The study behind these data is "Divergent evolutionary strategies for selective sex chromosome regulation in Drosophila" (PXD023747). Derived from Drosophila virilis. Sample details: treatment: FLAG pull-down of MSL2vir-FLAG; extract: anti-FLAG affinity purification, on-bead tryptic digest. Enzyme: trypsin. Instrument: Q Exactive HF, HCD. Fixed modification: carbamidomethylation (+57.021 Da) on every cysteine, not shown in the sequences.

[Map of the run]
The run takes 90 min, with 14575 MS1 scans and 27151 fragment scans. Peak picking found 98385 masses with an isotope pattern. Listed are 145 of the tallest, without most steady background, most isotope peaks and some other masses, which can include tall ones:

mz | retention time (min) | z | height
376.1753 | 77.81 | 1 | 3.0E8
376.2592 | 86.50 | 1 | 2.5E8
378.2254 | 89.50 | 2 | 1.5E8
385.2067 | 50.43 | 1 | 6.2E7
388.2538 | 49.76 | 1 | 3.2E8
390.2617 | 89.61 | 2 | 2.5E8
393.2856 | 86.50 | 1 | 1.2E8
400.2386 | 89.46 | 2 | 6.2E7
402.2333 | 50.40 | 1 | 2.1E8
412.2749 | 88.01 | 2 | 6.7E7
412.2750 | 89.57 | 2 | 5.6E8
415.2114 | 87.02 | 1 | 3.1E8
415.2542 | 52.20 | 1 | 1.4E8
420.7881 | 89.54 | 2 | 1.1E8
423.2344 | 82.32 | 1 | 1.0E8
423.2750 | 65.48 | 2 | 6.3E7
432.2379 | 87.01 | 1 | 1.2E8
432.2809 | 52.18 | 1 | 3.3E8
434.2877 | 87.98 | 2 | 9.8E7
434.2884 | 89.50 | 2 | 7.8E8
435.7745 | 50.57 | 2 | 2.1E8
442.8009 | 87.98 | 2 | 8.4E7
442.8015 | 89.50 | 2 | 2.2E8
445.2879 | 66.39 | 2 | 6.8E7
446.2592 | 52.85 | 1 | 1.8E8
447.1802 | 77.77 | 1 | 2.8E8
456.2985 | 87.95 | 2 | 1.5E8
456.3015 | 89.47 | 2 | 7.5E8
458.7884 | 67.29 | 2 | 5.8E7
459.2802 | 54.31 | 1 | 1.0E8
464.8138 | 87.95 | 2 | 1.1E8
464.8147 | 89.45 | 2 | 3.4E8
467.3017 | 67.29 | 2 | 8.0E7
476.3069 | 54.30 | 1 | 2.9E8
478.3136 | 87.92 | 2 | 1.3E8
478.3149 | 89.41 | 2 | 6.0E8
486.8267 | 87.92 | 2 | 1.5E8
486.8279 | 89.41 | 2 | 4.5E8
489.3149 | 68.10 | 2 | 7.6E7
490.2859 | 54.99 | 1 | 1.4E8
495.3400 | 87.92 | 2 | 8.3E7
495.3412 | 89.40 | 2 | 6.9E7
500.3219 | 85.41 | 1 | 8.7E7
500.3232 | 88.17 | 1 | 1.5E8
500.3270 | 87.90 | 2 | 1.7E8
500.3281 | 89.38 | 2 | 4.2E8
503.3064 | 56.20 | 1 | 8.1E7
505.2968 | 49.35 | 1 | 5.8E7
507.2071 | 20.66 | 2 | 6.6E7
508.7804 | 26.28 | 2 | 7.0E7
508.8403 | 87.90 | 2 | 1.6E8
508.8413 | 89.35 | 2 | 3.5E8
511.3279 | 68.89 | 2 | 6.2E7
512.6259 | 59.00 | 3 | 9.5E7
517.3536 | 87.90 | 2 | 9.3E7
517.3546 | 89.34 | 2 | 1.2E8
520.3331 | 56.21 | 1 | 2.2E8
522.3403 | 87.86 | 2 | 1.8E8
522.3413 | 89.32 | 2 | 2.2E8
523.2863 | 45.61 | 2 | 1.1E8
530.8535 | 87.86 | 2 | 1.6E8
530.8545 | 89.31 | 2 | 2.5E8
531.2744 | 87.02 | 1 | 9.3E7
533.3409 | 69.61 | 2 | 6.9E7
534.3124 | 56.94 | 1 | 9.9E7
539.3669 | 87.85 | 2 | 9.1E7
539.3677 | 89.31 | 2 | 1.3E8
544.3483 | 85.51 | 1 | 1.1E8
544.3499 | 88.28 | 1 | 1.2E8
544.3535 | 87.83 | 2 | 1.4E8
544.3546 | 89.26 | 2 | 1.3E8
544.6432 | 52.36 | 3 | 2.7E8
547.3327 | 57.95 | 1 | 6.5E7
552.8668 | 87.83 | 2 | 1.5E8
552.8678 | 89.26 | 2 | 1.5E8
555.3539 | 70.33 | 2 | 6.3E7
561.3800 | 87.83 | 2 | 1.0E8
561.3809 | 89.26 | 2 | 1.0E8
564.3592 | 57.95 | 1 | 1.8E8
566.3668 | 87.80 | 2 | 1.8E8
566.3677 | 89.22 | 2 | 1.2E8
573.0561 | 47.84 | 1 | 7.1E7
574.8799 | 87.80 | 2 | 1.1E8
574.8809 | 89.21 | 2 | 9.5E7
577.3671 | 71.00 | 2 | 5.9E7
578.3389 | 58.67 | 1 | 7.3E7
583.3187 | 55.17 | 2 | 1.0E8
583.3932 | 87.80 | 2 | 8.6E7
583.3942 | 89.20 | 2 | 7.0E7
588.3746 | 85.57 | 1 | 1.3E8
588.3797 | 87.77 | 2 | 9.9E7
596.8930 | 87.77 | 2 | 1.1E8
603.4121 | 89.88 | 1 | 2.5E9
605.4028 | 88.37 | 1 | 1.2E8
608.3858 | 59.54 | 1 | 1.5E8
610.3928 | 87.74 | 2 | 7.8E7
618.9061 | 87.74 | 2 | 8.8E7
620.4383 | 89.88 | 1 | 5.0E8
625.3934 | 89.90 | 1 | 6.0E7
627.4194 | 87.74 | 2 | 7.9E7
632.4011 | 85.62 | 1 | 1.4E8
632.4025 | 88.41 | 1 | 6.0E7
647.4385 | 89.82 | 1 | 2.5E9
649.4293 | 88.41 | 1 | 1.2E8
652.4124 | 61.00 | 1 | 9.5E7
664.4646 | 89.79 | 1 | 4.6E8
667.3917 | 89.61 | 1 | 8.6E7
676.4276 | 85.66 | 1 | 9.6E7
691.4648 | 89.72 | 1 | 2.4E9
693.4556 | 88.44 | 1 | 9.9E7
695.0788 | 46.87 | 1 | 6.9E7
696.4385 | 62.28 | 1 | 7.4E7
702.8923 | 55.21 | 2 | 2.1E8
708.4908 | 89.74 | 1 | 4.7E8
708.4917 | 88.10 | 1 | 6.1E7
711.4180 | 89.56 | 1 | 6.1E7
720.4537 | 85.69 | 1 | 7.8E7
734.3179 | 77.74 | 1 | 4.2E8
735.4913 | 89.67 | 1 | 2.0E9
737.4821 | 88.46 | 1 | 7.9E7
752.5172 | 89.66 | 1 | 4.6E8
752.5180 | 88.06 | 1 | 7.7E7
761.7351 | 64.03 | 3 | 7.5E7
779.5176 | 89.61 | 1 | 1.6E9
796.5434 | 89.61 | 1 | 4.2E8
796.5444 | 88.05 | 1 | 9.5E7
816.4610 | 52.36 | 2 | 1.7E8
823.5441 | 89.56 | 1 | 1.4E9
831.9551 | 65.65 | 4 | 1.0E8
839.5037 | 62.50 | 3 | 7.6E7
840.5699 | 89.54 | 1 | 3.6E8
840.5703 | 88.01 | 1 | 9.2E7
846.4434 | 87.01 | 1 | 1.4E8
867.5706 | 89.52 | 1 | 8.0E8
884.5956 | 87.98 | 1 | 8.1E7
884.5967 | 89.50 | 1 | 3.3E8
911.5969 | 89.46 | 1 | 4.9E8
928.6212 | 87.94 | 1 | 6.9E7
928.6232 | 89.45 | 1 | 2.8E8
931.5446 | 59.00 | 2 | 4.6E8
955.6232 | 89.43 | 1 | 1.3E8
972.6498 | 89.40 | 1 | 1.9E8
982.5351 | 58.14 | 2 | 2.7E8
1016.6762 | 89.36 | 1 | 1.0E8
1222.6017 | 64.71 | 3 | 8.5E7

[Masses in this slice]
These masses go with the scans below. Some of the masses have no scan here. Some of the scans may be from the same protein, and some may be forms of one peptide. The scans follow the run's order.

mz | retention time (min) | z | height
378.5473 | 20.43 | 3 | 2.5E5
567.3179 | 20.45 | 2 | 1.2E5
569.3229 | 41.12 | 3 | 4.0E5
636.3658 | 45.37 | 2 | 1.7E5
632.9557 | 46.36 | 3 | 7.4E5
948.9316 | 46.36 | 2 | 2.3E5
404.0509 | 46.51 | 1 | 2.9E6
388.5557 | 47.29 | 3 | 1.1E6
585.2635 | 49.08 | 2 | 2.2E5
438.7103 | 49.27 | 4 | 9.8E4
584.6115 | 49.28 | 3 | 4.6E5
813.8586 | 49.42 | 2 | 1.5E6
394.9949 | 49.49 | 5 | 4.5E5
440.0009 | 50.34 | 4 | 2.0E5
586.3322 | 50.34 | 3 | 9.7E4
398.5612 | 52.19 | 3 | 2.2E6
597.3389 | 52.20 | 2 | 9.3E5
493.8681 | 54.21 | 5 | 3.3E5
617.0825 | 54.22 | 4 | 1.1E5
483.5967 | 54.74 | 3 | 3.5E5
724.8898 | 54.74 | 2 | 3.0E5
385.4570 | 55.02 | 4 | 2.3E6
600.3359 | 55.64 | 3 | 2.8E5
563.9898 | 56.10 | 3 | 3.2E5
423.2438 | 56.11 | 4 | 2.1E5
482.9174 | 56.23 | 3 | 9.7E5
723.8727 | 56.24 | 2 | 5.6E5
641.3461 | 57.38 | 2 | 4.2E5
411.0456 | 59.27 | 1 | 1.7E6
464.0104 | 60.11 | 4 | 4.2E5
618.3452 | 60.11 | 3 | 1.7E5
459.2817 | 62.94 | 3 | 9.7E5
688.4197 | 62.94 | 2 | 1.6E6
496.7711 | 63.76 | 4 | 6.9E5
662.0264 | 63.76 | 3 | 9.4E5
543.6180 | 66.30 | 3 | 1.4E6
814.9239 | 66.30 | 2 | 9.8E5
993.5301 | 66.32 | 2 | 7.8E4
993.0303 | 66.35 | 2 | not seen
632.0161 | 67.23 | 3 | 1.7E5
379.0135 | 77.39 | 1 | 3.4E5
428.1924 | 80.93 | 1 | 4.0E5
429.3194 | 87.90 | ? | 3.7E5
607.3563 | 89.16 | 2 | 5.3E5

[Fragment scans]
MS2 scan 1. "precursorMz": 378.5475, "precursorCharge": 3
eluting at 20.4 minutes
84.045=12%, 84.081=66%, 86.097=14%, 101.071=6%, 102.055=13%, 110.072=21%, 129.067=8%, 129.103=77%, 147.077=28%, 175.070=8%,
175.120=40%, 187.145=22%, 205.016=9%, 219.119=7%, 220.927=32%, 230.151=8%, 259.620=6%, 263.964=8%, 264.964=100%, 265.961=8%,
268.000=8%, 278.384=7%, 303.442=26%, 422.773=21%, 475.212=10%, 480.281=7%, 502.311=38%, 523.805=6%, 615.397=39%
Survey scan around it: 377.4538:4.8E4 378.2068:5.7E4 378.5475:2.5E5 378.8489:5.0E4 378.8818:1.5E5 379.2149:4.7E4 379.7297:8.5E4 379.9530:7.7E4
Potential peptides:
#1 SSDTKIAQKR (confidence 0.99)
From: Uncharacterized protein, isoform A (Dvir\GJ13096, B4LEZ0)
Fragment annotation:
ion	m/z
y1+	175.120
y4+	502.311
y5+	615.397
y7++	422.773
y8++	480.281
y9++	523.805
b2+	175.070
a2+	147.077
immonium Q-NH3	84.045
immonium K-NH3	84.081
immonium L/I	86.097
immonium Q	101.071

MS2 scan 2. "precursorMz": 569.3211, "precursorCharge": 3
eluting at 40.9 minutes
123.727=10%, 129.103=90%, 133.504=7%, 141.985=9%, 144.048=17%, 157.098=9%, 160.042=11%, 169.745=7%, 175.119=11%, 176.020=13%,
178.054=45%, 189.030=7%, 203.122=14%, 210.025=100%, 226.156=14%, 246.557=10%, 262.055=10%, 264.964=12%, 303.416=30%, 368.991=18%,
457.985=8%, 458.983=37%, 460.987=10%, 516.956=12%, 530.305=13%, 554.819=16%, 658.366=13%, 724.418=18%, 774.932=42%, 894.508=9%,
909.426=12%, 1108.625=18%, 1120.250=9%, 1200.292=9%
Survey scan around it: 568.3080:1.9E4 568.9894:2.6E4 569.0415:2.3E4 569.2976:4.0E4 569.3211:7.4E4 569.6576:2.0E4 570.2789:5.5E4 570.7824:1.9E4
Potential peptides:
#1 GVTGGPKPPQKQGAGGIR isolated at M+1 (confidence 0.90)
From: Uncharacterized protein, isoform A (Dvir\GJ13096, B4LEZ0)
Fragment annotation:
ion	m/z
y1+	175.119
y6+	530.305
y7+	658.366
y11+	1108.625
y11++	554.819
y15++	724.418
y16++	774.932
b2+	157.098
a2+	129.103

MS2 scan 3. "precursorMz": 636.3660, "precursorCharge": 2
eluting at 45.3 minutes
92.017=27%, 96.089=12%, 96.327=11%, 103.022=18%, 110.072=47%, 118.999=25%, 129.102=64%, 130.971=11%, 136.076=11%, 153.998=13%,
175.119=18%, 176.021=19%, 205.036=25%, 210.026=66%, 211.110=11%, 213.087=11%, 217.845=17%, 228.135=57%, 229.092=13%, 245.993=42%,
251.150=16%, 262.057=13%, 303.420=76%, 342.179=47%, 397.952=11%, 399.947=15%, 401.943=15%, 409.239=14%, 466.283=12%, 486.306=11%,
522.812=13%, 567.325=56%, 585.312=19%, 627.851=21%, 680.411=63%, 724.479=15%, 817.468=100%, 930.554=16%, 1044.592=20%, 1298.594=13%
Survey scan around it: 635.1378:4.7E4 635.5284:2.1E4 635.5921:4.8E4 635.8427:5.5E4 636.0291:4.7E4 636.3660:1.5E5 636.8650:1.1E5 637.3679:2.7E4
Potential peptides:
#1 LNNLHLTKYR (confidence 0.99)
From: Large ribosomal subunit protein eL14 (RpL14, Q95ZE8)
Fragment annotation:
ion	m/z
y1+	175.119
y3+	466.283
y4+	567.325
y5+	680.411
y6+	817.468
y6++	409.239
y7+	930.554
y8+	1044.592
b2+	228.135
b3+	342.179
b2-NH3+	211.110
p-NH3++	627.851
int NN	229.092
int LH	251.150
immonium H	110.072
immonium Y	136.076

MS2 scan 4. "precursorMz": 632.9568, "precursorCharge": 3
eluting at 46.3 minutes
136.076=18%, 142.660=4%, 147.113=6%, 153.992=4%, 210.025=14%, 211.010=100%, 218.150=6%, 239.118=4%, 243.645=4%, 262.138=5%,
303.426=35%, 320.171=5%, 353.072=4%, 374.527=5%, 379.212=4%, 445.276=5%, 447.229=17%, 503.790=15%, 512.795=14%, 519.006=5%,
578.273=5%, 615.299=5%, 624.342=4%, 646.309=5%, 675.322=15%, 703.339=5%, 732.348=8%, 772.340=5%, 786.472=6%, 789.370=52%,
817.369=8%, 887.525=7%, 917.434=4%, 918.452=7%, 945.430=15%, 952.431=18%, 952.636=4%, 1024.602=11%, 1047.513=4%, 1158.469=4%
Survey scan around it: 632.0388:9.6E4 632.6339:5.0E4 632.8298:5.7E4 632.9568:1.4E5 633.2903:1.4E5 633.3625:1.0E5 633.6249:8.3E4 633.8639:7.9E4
Potential peptides:
#1 NRNFGGGNQYGGPMGTNR (confidence 0.99)
From: Uncharacterized protein, isoform A (Dvir\GJ13096, B4LEZ0)
Fragment annotation:
ion	m/z
y4+	447.229
y5+	578.273
y6+	675.322
y7+	732.348
y8+	789.370
y9+	952.431
b6+	646.309
b7+	703.339
b8+	817.369
b9+	945.430
y8-NH3+	772.340
a9+	917.434
immonium Y	136.076

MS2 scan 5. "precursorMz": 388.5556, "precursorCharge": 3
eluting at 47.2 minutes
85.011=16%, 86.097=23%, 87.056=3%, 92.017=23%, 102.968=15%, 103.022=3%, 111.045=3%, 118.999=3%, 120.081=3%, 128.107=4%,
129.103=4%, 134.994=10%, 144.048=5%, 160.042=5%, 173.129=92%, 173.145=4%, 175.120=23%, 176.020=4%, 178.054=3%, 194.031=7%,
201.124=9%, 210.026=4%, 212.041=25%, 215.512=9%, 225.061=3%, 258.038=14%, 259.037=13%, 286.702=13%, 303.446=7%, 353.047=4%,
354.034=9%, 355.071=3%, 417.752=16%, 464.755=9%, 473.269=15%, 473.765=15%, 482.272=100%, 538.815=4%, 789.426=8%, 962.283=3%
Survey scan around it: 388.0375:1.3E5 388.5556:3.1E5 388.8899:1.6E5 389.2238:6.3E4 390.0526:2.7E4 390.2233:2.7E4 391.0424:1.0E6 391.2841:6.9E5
Potential peptides:
#1 SIEFDRLKR (confidence 0.90)
From: Uncharacterized protein, isoform A (Dvir\GJ13096, B4LEZ0)
Fragment annotation:
ion	m/z
y1+	175.120
y4++	286.702
y6++	417.752
y7++	482.272
y8++	538.815
b2+	201.124
y7-H2O++	473.269
a2+	173.129
immonium L/I	86.097
immonium F	120.081

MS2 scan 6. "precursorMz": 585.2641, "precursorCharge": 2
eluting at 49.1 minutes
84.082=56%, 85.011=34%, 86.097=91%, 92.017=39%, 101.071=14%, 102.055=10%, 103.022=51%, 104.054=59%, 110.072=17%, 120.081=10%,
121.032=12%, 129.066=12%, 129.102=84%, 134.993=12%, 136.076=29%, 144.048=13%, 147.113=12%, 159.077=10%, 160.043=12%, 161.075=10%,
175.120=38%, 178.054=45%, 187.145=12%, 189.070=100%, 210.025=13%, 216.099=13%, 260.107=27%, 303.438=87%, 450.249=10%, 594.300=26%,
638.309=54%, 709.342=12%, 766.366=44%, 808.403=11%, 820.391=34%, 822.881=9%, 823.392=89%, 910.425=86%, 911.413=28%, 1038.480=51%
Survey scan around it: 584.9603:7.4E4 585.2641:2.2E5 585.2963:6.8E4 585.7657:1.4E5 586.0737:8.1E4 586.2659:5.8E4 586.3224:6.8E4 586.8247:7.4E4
Potential peptides:
#1 MGASGGAGMFQR (confidence 0.99)
From: RNA helicase (Dvir\GJ12262, B4LF26)
Fragment annotation:
ion	m/z
y1+	175.120
y3+	450.249
y5+	638.309
y6+	709.342
y7+	766.366
y8+	823.392
y9+	910.425
y11+	1038.480
b2+	189.070
b3+	260.107
a2+	161.075
int GA	129.066
int AS	159.077
int GAS	216.099
immonium Q	101.071
immonium M	104.054
immonium F	120.081

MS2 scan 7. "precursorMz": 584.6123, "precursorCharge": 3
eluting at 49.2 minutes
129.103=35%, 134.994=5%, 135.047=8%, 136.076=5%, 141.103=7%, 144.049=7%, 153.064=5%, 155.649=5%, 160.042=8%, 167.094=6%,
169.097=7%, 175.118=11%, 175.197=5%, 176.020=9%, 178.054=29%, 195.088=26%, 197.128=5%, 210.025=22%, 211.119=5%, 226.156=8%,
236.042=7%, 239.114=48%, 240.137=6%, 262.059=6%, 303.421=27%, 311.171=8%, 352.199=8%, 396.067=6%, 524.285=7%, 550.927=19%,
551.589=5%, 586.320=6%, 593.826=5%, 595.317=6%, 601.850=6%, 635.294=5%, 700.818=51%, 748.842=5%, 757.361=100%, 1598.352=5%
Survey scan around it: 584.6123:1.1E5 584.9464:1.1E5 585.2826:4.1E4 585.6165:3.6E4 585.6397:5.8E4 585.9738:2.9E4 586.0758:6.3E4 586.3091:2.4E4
Potential peptides:
#1 THLMMREGIEESYR (confidence 0.90)
From: Uncharacterized protein, isoform A (Dvir\GJ13096, B4LEZ0)
Fragment annotation:
ion	m/z
y1+	175.118
y10++	635.294
y11++	700.818
y12++	757.361
y13+++	550.927
b2+	239.114
b3+	352.199
y12-NH3++	748.842
a2+	211.119
immonium Y	136.076

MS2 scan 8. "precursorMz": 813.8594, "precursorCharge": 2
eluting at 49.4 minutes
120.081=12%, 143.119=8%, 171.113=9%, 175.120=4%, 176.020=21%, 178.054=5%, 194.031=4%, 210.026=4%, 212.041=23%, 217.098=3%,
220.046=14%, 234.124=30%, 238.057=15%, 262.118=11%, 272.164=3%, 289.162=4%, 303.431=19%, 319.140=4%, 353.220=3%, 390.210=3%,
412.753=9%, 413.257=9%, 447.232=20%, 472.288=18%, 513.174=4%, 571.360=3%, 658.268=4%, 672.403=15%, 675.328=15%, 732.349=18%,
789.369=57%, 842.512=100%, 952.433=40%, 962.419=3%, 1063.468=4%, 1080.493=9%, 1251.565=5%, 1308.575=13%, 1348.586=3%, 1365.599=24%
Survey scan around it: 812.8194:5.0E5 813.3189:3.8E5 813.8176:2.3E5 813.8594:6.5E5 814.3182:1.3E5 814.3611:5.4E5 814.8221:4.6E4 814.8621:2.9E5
Relative to scan 4, this peptide measures about 270.14 Da lighter. The peaks in common include that scan's y4+, y6+, y7+, y8+ and y9+.
Potential peptides:
#1 NFGGGNQYGGPMGTNR (confidence 0.99)
From: Uncharacterized protein, isoform A (Dvir\GJ13096, B4LEZ0)
Fragment annotation:
ion	m/z
y1+	175.120
y2+	289.162
y3+	390.210
y4+	447.232
y6+	675.328
y7+	732.349
y8+	789.369
y9+	952.433
y10+	1080.493
y12+	1251.565
y13+	1308.575
y14+	1365.599
b2+	262.118
b3+	319.140
y10-NH3+	1063.468
y14-NH3+	1348.586
a2+	234.124
immonium F	120.081

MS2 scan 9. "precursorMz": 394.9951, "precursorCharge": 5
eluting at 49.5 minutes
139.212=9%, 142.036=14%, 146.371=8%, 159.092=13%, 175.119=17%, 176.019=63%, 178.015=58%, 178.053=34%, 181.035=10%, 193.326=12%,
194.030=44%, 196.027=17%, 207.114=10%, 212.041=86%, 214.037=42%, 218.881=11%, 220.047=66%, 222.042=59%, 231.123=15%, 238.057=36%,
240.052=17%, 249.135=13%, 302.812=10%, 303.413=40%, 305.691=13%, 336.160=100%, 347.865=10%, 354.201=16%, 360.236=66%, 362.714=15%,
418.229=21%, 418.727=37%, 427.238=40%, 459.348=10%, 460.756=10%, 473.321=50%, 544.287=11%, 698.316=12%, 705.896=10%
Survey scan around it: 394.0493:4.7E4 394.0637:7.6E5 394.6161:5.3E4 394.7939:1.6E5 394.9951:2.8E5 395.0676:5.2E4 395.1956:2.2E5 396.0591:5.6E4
Potential peptides:
#1 KHMWDANSFENHIKGR isolated at M+1 (confidence 0.95)
From: Uncharacterized protein, isoform A (Dvir\GJ13096, B4LEZ0)
Fragment annotation:
ion	m/z
y1+	175.119
y3+	360.236
y4+	473.321
y5++	305.691
y6++	362.714
y7++	427.238
y9++	544.287
b5+	698.316
y6-NH3++	354.201
y7-H2O++	418.229
y7-NH3++	418.727
b2-NH3+	249.135
immonium W	159.092

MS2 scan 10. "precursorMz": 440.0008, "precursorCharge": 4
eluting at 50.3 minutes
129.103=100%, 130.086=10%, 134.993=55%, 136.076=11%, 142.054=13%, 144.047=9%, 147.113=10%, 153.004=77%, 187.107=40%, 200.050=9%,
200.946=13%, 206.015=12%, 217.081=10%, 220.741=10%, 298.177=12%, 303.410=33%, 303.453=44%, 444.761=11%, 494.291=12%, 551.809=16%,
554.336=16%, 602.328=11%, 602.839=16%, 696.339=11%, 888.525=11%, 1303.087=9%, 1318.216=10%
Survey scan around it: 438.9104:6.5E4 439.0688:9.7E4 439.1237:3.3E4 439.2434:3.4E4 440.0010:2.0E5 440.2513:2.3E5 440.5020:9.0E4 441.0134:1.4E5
Potential peptides:
#1 AGKPSLTDVEQDLKKK (confidence 0.90)
From: SAM-dependent MTase RsmB/NOP-type domain-containing protein (Dvir\GJ18081, B4MDU5)
Fragment annotation:
ion	m/z
y1+	147.113
y7+	888.525
y7++	444.761
y8++	494.291
y9++	551.809
y10++	602.328
b6+	554.336
y1-H2O+	129.103
y1-NH3+	130.086

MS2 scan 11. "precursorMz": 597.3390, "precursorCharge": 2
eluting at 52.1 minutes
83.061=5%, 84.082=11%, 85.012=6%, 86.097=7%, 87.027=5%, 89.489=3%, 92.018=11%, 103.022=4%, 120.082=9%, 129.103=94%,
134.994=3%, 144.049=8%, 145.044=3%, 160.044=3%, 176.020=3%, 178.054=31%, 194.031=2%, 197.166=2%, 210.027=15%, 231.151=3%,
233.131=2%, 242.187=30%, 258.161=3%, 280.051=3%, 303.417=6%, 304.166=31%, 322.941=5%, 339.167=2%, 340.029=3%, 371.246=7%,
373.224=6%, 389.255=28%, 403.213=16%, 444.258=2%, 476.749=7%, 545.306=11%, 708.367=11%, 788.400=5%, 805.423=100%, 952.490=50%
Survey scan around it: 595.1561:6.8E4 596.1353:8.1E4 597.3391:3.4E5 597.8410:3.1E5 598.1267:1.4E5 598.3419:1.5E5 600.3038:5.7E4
Potential peptides:
#1 IKFPYTAPTR (confidence 0.99)
From: Large ribosomal subunit protein eL14 (RpL14, Q95ZE8)
Fragment annotation:
ion	m/z
y3+	373.224
y4+	444.258
y5+	545.306
y6+	708.367
y7+	805.423
y7++	403.213
y8+	952.490
y8++	476.749
b2+	242.187
b3+	389.255
y7-NH3+	788.400
b3-H2O+	371.246
immonium K-NH3	84.082
immonium L/I	86.097
immonium F	120.082

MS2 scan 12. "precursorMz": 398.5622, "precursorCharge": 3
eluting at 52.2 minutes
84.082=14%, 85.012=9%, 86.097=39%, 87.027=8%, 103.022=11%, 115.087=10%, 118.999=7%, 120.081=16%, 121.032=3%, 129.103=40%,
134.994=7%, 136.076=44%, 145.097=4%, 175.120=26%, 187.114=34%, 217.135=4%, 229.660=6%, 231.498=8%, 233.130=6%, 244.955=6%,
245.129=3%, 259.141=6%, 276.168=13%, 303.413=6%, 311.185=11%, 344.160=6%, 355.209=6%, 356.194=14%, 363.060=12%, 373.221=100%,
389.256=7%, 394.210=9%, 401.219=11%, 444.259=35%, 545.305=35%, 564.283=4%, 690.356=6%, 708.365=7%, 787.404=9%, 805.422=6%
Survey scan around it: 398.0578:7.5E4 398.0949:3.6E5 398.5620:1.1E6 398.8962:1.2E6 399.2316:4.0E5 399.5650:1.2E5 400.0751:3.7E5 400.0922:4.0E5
The same neutral mass as scan 11, in a different charge state and at about the same time. Recurring here: scan 11's b3+, y3+, y4+, y5+, y6+ and y7+.
Potential peptides:
#1 IKFPYTAPTR (confidence 0.98)
From: Large ribosomal subunit protein eL14 (RpL14, Q95ZE8)
Fragment annotation:
ion	m/z
y1+	175.120
y2+	276.168
y3+	373.221
y3++	187.114
y4+	444.259
y5+	545.305
y6+	708.365
y7+	805.422
b3+	389.256
y2-NH3+	259.141
y3-H2O+	355.209
y3-NH3+	356.194
y6-H2O+	690.356
y7-H2O++	394.210
int FP-CO	217.135
int FP	245.129
immonium K-NH3	84.082
immonium L/I	86.097
immonium F	120.081
immonium Y	136.076

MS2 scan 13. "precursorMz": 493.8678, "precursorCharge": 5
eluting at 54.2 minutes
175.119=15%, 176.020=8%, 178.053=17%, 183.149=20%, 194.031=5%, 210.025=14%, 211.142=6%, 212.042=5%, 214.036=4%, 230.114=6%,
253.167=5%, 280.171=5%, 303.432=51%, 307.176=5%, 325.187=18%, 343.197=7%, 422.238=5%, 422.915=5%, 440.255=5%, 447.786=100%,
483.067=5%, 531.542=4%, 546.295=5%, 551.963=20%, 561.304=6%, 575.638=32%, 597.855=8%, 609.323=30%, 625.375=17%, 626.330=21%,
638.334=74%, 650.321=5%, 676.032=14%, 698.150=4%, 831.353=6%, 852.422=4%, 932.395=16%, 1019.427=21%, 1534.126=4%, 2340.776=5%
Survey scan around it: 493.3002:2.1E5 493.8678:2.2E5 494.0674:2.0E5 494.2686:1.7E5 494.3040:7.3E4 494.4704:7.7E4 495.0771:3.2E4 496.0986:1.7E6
Potential peptides:
#1 QTLPISTAEEETRDLRPPQKR (confidence 0.98)
From: Uncharacterized protein, isoform A (Dvir\GJ13096, B4LEZ0)
Fragment annotation:
ion	m/z
y1+	175.119
y5+	625.375
y7++	447.786
y10+++	422.915
y13+++	551.963
y14+++	575.638
y15+++	609.323
y16+++	638.334
y17+++	676.032
b2+	230.114
b3+	343.197
b4+	440.255
b3-H2O+	325.187
b4-H2O+	422.238
int LP-CO	183.149
int LP	211.142

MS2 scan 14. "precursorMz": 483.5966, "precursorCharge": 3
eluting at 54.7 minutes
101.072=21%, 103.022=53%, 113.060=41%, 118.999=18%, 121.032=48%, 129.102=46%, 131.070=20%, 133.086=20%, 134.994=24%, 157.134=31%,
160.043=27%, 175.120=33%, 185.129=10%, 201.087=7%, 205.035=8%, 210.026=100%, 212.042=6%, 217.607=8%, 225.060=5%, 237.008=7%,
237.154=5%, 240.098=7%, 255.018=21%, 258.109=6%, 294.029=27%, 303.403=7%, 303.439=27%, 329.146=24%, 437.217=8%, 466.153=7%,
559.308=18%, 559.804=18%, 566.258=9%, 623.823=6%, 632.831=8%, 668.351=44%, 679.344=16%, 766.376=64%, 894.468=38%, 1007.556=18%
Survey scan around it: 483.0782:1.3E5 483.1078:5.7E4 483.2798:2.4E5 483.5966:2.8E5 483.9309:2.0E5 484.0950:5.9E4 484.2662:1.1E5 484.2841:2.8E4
Potential peptides:
#1 IAEQLKSIEFDR (confidence 0.99)
From: Uncharacterized protein, isoform A (Dvir\GJ13096, B4LEZ0)
Fragment annotation:
ion	m/z
y1+	175.120
y3+	437.217
y4+	566.258
y5+	679.344
y6+	766.376
y7+	894.468
y8+	1007.556
y10++	632.831
y11++	668.351
b2+	185.129
y9-H2O++	559.308
y9-NH3++	559.804
y10-H2O++	623.823
a2+	157.134
int AEQ	329.146
immonium Q	101.072

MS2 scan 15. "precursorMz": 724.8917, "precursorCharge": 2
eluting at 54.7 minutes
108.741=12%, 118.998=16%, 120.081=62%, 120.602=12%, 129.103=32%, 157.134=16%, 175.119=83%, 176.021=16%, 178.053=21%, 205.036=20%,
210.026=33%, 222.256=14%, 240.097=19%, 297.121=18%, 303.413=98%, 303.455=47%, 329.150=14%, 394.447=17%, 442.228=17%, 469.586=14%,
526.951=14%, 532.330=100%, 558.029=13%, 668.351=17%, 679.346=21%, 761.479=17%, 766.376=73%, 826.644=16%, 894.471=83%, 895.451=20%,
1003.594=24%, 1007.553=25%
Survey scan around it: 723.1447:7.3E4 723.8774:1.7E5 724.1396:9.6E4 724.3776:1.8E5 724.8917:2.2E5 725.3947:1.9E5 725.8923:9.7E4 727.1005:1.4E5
The same neutral mass as scan 14, in a different charge state and at about the same time. Recurring here: that scan's y1+, y5+, y6+, y7+, y8+ and y11++.
Potential peptides:
#1 IAEQLKSIEFDR (confidence 0.99)
From: Uncharacterized protein, isoform A (Dvir\GJ13096, B4LEZ0)
Fragment annotation:
ion	m/z
y1+	175.119
y5+	679.346
y6+	766.376
y7+	894.471
y8+	1007.553
y11++	668.351
b4+	442.228
a2+	157.134
immonium F	120.081

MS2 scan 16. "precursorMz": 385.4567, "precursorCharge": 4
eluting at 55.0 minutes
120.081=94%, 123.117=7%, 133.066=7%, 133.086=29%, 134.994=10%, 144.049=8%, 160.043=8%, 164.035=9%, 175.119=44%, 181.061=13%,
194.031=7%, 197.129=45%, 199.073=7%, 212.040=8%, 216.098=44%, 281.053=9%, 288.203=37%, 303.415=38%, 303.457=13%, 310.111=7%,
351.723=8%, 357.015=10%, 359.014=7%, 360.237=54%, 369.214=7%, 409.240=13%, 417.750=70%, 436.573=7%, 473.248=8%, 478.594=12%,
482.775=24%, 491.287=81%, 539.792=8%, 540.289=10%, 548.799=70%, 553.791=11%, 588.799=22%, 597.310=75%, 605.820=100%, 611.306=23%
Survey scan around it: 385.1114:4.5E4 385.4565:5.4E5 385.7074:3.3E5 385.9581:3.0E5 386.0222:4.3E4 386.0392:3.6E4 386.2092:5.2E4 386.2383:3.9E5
Potential peptides:
#1 SQLNDFDRFKLR (confidence 0.99)
From: Large ribosomal subunit protein eL14 (RpL14, Q95ZE8)
Fragment annotation:
ion	m/z
y1+	175.119
y2+	288.203
y5++	360.237
y6++	417.750
y7++	491.287
y8++	548.799
y9++	605.820
y9++++	303.415
b2+	216.098
y5-NH3++	351.723
y6-NH3++	409.240
y7-NH3++	482.775
y8-H2O++	539.792
y8-NH3++	540.289
y9-NH3++	597.310
b2-NH3+	199.073
immonium F	120.081

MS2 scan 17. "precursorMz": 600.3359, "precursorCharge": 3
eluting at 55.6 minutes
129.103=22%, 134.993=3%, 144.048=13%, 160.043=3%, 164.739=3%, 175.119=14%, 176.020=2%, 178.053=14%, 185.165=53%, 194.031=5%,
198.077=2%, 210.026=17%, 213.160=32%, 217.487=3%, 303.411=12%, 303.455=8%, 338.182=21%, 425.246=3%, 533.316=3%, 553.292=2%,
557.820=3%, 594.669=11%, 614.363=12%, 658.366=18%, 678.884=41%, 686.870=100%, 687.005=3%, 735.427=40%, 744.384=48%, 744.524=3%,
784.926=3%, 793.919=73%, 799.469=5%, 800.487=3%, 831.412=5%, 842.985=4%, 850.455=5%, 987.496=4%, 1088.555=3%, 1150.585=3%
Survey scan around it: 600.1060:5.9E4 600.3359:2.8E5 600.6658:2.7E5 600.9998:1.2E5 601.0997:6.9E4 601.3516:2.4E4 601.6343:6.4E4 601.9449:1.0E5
Potential peptides:
#1 VLVDGPLTGVPRQEYR (confidence 0.90)
From: Large ribosomal subunit protein eL14 (RpL14, Q95ZE8)
Fragment annotation:
ion	m/z
y1+	175.119
y2+	338.182
y9++	553.292
y11++	658.366
y12++	686.870
y13++	744.384
y14++	793.919
y15++	850.455
b2+	213.160
y6-NH3+	831.412
y8-NH3+	987.496
y9-NH3+	1088.555
a2+	185.165

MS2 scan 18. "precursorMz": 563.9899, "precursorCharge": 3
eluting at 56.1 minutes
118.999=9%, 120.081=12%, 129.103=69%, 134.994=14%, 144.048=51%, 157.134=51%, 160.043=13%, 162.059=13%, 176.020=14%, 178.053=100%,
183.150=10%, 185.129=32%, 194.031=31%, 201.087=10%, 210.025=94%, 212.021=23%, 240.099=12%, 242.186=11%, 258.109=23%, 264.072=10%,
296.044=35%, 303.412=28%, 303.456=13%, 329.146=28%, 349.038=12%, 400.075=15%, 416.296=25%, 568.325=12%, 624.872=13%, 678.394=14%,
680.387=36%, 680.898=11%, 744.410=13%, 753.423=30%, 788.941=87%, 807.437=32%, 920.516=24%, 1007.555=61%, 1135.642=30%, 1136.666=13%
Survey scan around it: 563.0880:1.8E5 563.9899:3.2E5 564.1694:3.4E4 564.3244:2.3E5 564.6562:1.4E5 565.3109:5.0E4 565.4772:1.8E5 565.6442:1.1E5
Relative to scan 15, this peptide measures about 241.18 Da heavier. Shifted by that mass, divided by the ion's charge: that scan's y1+ to 416.296 (y3+ here), y5+ to 920.516 (y7+ here), y6+ to 1007.555 (y8+ here), y7+ to 1135.642 (y9+ here), y11++ to 788.941 (y13++ here).
Potential peptides:
#1 IAEQLKSIEFDRLK (confidence 0.99)
From: Uncharacterized protein, isoform A (Dvir\GJ13096, B4LEZ0)
Fragment annotation:
ion	m/z
y3+	416.296
y5+	678.394
y6+	807.437
y7+	920.516
y8+	1007.555
y9+	1135.642
y9++	568.325
y10++	624.872
y12++	753.423
y13++	788.941
b2+	185.129
y1-H2O+	129.103
y2-H2O+	242.186
y11-NH3++	680.387
y12-H2O++	744.410
a2+	157.134
int AE	201.087
int EQ-H2O	240.099
int EQ	258.109
int AEQ	329.146
immonium F	120.081

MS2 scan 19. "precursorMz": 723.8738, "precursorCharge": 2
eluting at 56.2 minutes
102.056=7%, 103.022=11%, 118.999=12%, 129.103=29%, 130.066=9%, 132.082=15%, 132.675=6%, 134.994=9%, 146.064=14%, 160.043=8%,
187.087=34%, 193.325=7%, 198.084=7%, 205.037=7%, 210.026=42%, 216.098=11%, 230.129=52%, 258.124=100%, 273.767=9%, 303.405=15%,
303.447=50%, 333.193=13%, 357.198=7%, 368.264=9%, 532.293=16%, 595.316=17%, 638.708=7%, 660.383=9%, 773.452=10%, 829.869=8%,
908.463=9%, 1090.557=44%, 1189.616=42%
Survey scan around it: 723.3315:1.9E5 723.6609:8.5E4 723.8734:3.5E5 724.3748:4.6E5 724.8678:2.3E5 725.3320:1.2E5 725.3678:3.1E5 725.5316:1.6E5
Potential peptides:
#1 AWVDSDLKAQWK (confidence 0.99)
From: Large ribosomal subunit protein eL14 (RpL14, Q95ZE8)
Fragment annotation:
ion	m/z
y2+	333.193
y4+	532.293
y5+	660.383
y9+	1090.557
y10+	1189.616
y10++	595.316
b2+	258.124
b3+	357.198
y1-H2O+	129.103
a2+	230.129

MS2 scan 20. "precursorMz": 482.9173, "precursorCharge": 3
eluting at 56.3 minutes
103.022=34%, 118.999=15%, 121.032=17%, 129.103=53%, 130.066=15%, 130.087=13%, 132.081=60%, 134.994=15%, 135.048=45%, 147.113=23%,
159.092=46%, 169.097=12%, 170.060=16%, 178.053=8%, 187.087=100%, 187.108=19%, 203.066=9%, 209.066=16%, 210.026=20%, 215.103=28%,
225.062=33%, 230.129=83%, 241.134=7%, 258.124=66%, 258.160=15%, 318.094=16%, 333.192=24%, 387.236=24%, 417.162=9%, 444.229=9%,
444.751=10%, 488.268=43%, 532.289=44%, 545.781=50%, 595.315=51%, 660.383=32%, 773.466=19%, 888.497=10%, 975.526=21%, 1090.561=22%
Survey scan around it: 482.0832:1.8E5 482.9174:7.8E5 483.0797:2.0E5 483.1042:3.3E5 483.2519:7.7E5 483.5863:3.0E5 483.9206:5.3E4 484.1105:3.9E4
Same neutral mass as scan 19, in a different charge state and at about the same time. The peaks in common include that scan's b2+, y2+, y4+, y5+, y9+ and y10++.
Potential peptides:
#1 AWVDSDLKAQWK (confidence 0.99)
From: Large ribosomal subunit protein eL14 (RpL14, Q95ZE8)
Fragment annotation:
ion	m/z
y1+	147.113
y2+	333.192
y4+	532.289
y5+	660.383
y6+	773.466
y6++	387.236
y7+	888.497
y7++	444.751
y8+	975.526
y8++	488.268
y9+	1090.561
y9++	545.781
y10++	595.315
b2+	258.124
y1-H2O+	129.103
y1-NH3+	130.087
y3-NH3+	444.229
a2+	230.129
int VD-CO	187.108
int DS	203.066
int VD	215.103
int DSD	318.094
int VDSD	417.162
immonium W	159.092

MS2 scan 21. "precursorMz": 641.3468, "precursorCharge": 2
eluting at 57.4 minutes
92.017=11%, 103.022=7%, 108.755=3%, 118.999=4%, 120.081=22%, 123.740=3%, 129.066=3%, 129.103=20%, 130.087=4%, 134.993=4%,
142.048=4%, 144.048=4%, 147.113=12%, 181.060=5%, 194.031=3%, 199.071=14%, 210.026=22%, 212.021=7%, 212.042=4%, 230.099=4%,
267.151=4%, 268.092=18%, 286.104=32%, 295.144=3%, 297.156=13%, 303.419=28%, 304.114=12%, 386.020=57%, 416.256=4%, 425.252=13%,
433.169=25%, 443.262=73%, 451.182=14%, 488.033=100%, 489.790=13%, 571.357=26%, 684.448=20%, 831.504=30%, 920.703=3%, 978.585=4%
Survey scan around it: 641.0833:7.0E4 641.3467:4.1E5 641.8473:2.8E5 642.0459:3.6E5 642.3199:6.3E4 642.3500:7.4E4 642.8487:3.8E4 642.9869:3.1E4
Potential peptides:
#1 [Acetyl]-SSSFFLKPGAAK (confidence 0.99)
From: Uncharacterized protein (Dvir\GJ21560, B4LJT4)
Fragment annotation:
ion	m/z
y1+	147.113
y5+	443.262
y6+	571.357
y7+	684.448
y8+	831.504
y8++	416.256
y9+	978.585
y9++	489.790
b3+	304.114
b4+	451.182
y1-H2O+	129.103
y1-NH3+	130.087
b2-H2O+	199.071
b3-H2O+	286.104
b4-H2O+	433.169
int GA	129.066
int FF-CO	267.151
int FF	295.144
int PGAA	297.156
immonium F	120.081

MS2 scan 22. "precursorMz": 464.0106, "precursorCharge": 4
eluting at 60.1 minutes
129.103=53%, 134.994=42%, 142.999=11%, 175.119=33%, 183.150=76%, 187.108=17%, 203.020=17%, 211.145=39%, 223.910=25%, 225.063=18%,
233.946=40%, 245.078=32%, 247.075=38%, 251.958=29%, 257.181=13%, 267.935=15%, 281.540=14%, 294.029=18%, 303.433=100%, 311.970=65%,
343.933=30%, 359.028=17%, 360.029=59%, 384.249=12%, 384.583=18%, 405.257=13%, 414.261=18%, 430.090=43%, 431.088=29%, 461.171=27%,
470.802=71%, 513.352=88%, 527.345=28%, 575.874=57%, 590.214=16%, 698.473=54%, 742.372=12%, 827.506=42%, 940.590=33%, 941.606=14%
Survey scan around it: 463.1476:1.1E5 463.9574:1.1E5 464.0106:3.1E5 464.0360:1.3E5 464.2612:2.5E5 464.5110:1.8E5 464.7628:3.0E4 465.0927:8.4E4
Potential peptides:
#1 MDVDELPLLEGKPIKR (confidence 0.99)
From: SAM-dependent MTase RsmB/NOP-type domain-containing protein (Dvir\GJ18081, B4MDU5)
Fragment annotation:
ion	m/z
y1+	175.119
y4+	513.352
y4++	257.181
y6+	698.473
y7+	827.506
y7++	414.261
y8+	940.590
y8++	470.802
y9++	527.345
y10++	575.874
y10+++	384.249
b2+	247.075
b4+	461.171
b5+	590.214
y7-H2O++	405.257

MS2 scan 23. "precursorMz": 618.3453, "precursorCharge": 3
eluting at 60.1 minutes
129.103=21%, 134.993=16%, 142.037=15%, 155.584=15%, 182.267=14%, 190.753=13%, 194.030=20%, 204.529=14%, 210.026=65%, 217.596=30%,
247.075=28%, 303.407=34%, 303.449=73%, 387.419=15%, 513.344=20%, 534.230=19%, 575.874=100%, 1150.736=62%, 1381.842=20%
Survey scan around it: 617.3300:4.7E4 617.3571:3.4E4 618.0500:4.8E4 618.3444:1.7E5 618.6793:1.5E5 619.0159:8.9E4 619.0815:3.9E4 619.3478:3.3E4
The same neutral mass as scan 22, at another charge and at about the same time. Recurring here: scan 22's b2+, y4+ and y10++.
Potential peptides:
#1 MDVDELPLLEGKPIKR (confidence 0.60)
From: SAM-dependent MTase RsmB/NOP-type domain-containing protein (Dvir\GJ18081, B4MDU5), if the peptide is right
Fragment annotation:
ion	m/z
y4+	513.344
y10+	1150.736
y10++	575.874
b2+	247.075

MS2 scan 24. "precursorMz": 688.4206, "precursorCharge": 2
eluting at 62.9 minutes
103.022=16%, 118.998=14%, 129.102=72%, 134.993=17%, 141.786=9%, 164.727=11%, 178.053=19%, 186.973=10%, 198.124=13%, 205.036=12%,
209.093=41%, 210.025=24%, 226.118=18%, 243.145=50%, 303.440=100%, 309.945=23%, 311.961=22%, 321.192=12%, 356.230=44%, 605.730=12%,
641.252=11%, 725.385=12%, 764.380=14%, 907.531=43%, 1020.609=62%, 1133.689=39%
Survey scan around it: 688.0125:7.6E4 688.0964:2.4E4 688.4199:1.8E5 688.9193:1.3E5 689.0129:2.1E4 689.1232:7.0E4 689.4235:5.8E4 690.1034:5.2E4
Potential peptides:
#1 NKLLTIAFNTLK (confidence 0.90)
From: Large ribosomal subunit protein eL14 (RpL14, Q95ZE8)
Fragment annotation:
ion	m/z
y8+	907.531
y9+	1020.609
y10+	1133.689
b2+	243.145
b3+	356.230
y1-H2O+	129.102
b2-NH3+	226.118

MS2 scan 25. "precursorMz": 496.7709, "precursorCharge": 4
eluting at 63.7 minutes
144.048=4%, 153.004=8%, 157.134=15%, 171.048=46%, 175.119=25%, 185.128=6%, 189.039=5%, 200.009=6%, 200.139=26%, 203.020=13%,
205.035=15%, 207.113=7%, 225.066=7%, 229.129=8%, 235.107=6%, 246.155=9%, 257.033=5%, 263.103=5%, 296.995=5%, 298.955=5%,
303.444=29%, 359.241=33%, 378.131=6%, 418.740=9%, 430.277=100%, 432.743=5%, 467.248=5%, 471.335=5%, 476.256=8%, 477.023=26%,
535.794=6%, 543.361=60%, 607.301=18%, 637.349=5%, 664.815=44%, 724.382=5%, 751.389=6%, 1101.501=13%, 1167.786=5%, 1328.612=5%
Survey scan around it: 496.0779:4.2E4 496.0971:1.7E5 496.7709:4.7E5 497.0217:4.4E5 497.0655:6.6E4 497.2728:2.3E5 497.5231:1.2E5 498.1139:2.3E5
Potential peptides:
#1 NIKHSGNISFDDILAIAR (confidence 0.99)
From: Large ribosomal subunit protein uL11 (Dvir\GJ20445, B4LP07)
Fragment annotation:
ion	m/z
y1+	175.119
y2+	246.155
y3+	359.241
y4+	430.277
y5+	543.361
b6+	637.349
b7+	751.389
b8++	432.743
b9++	476.256
b11++	607.301
b12+	1328.612
b12++	664.815
y2-NH3+	229.129
b9-H2O++	467.248
a2+	200.139
int LA-CO	157.134
int LA	185.128
int SF-CO	207.113
int SF	235.107
int FD	263.103
int FDD	378.131

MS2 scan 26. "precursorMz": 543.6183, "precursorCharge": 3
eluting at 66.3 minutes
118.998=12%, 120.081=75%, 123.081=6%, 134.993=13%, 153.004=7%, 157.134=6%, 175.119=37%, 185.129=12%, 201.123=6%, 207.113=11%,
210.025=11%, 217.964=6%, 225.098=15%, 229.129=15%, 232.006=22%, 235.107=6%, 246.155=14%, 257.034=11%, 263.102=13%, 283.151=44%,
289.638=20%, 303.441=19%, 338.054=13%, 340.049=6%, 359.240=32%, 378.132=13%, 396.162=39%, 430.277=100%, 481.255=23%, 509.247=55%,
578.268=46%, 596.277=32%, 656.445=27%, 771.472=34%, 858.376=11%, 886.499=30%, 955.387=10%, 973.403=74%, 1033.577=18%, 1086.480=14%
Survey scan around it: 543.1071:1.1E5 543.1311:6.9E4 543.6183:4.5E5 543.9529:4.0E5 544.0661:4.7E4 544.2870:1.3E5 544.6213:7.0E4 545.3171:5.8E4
Compared with scan 25, this peptide measures about 355.22 Da lighter. Shared peaks include scan 25's y1+, y2+, y3+ and y4+. Moved by the same mass: that scan's b7+ to 396.162 (b4+ here), b12+ to 973.403 (b9+ here).
Potential peptides:
#1 HSGNISFDDILAIAR (confidence 0.99)
From: Large ribosomal subunit protein uL11 (Dvir\GJ20445, B4LP07)
Fragment annotation:
ion	m/z
y1+	175.119
y2+	246.155
y3+	359.240
y4+	430.277
y6+	656.445
y7+	771.472
y8+	886.499
y9+	1033.577
b2+	225.098
b4+	396.162
b5+	509.247
b6+	596.277
b8+	858.376
b9+	973.403
b10+	1086.480
y2-NH3+	229.129
b6-H2O+	578.268
b6-H2O++	289.638
b9-H2O+	955.387
a5+	481.255
int LA-CO	157.134
int LA	185.129
int IS	201.123
int SF-CO	207.113
int SF	235.107
int FD	263.102
int FDD	378.132
immonium F	120.081

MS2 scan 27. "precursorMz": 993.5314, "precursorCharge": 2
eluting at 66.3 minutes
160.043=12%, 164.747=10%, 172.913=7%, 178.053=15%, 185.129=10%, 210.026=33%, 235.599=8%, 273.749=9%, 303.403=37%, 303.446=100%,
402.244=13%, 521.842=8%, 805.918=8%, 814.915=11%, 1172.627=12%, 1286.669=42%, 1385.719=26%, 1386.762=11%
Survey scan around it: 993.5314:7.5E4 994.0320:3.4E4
Potential peptides:
#1 LAIGNMVNTEEVQAIVQR isolated at M+1 (confidence 0.90)
From: Uncharacterized protein (Dvir\GJ20789, B4LJQ5)
Fragment annotation:
ion	m/z
y3+	402.244
y10+	1172.627
y11+	1286.669
y12+	1385.719
b2+	185.129

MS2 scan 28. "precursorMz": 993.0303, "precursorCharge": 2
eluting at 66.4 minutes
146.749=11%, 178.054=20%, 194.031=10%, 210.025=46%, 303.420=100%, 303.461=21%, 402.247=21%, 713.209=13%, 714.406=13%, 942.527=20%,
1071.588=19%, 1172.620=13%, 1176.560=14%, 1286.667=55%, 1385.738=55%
Potential peptides:
#1 LAIGNMVNTEEVQAIVQR (confidence 0.90)
From: Uncharacterized protein (Dvir\GJ20789, B4LJQ5)
Fragment annotation:
ion	m/z
y3+	402.247
y8+	942.527
y9+	1071.588
y10+	1172.620
y11+	1286.667
y12+	1385.738

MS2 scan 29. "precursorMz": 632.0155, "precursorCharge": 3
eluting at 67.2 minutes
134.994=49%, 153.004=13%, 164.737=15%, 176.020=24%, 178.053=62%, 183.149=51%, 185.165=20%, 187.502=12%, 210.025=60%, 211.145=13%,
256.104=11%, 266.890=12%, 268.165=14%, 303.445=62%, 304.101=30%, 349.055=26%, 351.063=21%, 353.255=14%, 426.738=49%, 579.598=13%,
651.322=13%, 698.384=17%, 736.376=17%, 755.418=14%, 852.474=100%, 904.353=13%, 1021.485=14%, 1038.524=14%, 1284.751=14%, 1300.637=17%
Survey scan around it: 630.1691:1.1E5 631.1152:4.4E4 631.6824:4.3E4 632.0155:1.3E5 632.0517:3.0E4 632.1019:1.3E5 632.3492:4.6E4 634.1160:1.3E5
Potential peptides:
#1 LVPLGIDFGEPGFTKFR isolated at M+1 (confidence 0.90)
From: SAM-dependent MTase RsmB/NOP-type domain-containing protein (Dvir\GJ18081, B4MDU5)
Fragment annotation:
ion	m/z
y6+	755.418
y7+	852.474
y7++	426.738
y9+	1038.524
y11+	1300.637
a2+	185.165
int PLG	268.165

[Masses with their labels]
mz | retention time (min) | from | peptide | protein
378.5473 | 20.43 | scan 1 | SSDTKIAQKR | Uncharacterized protein, isoform A (B4LEZ0)
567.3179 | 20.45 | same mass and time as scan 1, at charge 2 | SSDTKIAQKR | Uncharacterized protein, isoform A (B4LEZ0)
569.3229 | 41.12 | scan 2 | GVTGGPKPPQKQGAGGIR isolated at M+1 | Uncharacterized protein, isoform A (B4LEZ0)
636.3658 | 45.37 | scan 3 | LNNLHLTKYR | RpL14
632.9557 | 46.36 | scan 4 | NRNFGGGNQYGGPMGTNR | Uncharacterized protein, isoform A (B4LEZ0)
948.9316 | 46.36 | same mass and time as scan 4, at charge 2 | NRNFGGGNQYGGPMGTNR | Uncharacterized protein, isoform A (B4LEZ0)
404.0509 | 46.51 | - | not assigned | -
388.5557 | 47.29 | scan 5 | SIEFDRLKR | Uncharacterized protein, isoform A (B4LEZ0)
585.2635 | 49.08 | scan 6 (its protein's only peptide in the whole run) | MGASGGAGMFQR | RNA helicase (B4LF26) (rests on one peptide)
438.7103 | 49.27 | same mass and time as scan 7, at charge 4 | THLMMREGIEESYR | Uncharacterized protein, isoform A (B4LEZ0)
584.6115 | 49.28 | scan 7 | THLMMREGIEESYR | Uncharacterized protein, isoform A (B4LEZ0)
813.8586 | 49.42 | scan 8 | NFGGGNQYGGPMGTNR | Uncharacterized protein, isoform A (B4LEZ0)
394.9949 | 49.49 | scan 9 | KHMWDANSFENHIKGR isolated at M+1 | Uncharacterized protein, isoform A (B4LEZ0)
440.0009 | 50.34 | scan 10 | AGKPSLTDVEQDLKKK | SAM-dependent MTase RsmB/NOP-type domain-containing protein (B4MDU5)
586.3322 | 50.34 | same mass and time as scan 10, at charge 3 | AGKPSLTDVEQDLKKK | SAM-dependent MTase RsmB/NOP-type domain-containing protein (B4MDU5)
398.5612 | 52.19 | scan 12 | IKFPYTAPTR | RpL14
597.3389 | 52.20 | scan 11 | IKFPYTAPTR | RpL14
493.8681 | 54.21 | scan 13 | QTLPISTAEEETRDLRPPQKR | Uncharacterized protein, isoform A (B4LEZ0)
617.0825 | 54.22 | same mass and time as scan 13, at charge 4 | QTLPISTAEEETRDLRPPQKR | Uncharacterized protein, isoform A (B4LEZ0)
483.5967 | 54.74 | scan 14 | IAEQLKSIEFDR | Uncharacterized protein, isoform A (B4LEZ0)
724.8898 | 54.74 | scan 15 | IAEQLKSIEFDR | Uncharacterized protein, isoform A (B4LEZ0)
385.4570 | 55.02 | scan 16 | SQLNDFDRFKLR | RpL14
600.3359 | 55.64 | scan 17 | VLVDGPLTGVPRQEYR | RpL14
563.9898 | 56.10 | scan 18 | IAEQLKSIEFDRLK | Uncharacterized protein, isoform A (B4LEZ0)
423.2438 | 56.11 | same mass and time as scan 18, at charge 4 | IAEQLKSIEFDRLK | Uncharacterized protein, isoform A (B4LEZ0)
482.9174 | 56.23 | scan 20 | AWVDSDLKAQWK | RpL14
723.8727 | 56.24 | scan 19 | AWVDSDLKAQWK | RpL14
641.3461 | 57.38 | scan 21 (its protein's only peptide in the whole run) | [Acetyl]-SSSFFLKPGAAK | Uncharacterized protein (B4LJT4) (rests on one peptide)
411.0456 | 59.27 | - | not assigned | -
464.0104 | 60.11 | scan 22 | MDVDELPLLEGKPIKR | SAM-dependent MTase RsmB/NOP-type domain-containing protein (B4MDU5)
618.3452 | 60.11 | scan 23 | MDVDELPLLEGKPIKR (uncertain) | SAM-dependent MTase RsmB/NOP-type domain-containing protein (B4MDU5), if the peptide is right
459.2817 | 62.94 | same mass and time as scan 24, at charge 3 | NKLLTIAFNTLK | RpL14
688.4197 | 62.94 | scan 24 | NKLLTIAFNTLK | RpL14
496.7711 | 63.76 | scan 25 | NIKHSGNISFDDILAIAR | Large ribosomal subunit protein uL11 (B4LP07)
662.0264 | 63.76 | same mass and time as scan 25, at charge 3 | NIKHSGNISFDDILAIAR | Large ribosomal subunit protein uL11 (B4LP07)
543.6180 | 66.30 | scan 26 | HSGNISFDDILAIAR | Large ribosomal subunit protein uL11 (B4LP07)
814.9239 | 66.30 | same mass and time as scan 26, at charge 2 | HSGNISFDDILAIAR | Large ribosomal subunit protein uL11 (B4LP07)
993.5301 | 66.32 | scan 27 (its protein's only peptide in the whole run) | LAIGNMVNTEEVQAIVQR isolated at M+1 | Uncharacterized protein (B4LJQ5) (rests on one peptide)
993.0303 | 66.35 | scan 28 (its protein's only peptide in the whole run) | LAIGNMVNTEEVQAIVQR | Uncharacterized protein (B4LJQ5) (rests on one peptide)
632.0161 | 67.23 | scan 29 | LVPLGIDFGEPGFTKFR isolated at M+1 | SAM-dependent MTase RsmB/NOP-type domain-containing protein (B4MDU5)
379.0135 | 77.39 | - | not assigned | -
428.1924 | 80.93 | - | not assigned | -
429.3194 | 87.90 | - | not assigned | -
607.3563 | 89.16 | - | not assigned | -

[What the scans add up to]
- Scans 1, 2, 4, 5, 7, 8, 9, 13, 14, 15 and 18: 10 peptides of Uncharacterized protein, isoform A (Dvir\GJ13096, B4LEZ0). These scans cover residues 40-57, 153-170, 227-256, 268-282, 364-384 and 525-534 of its 723 residues.
- Scans 3, 11, 12, 16, 17, 19, 20 and 24: 6 peptides of Large ribosomal subunit protein eL14 (RpL14, Q95ZE8). These scans cover residues 36-71, 76-87, 102-113 and 120-131 of its 160 residues.
- Scans 10, 22 and 29: 3 peptides of SAM-dependent MTase RsmB/NOP-type domain-containing protein (Dvir\GJ18081, B4MDU5). These scans cover residues 585-601, 686-701 and 796-811 of its 840 residues. Scan 23 may belong here too.
- Scans 25 and 26: 2 peptides of Large ribosomal subunit protein uL11 (Dvir\GJ20445, B4LP07). These scans cover residues 97-114 of its 165 residues.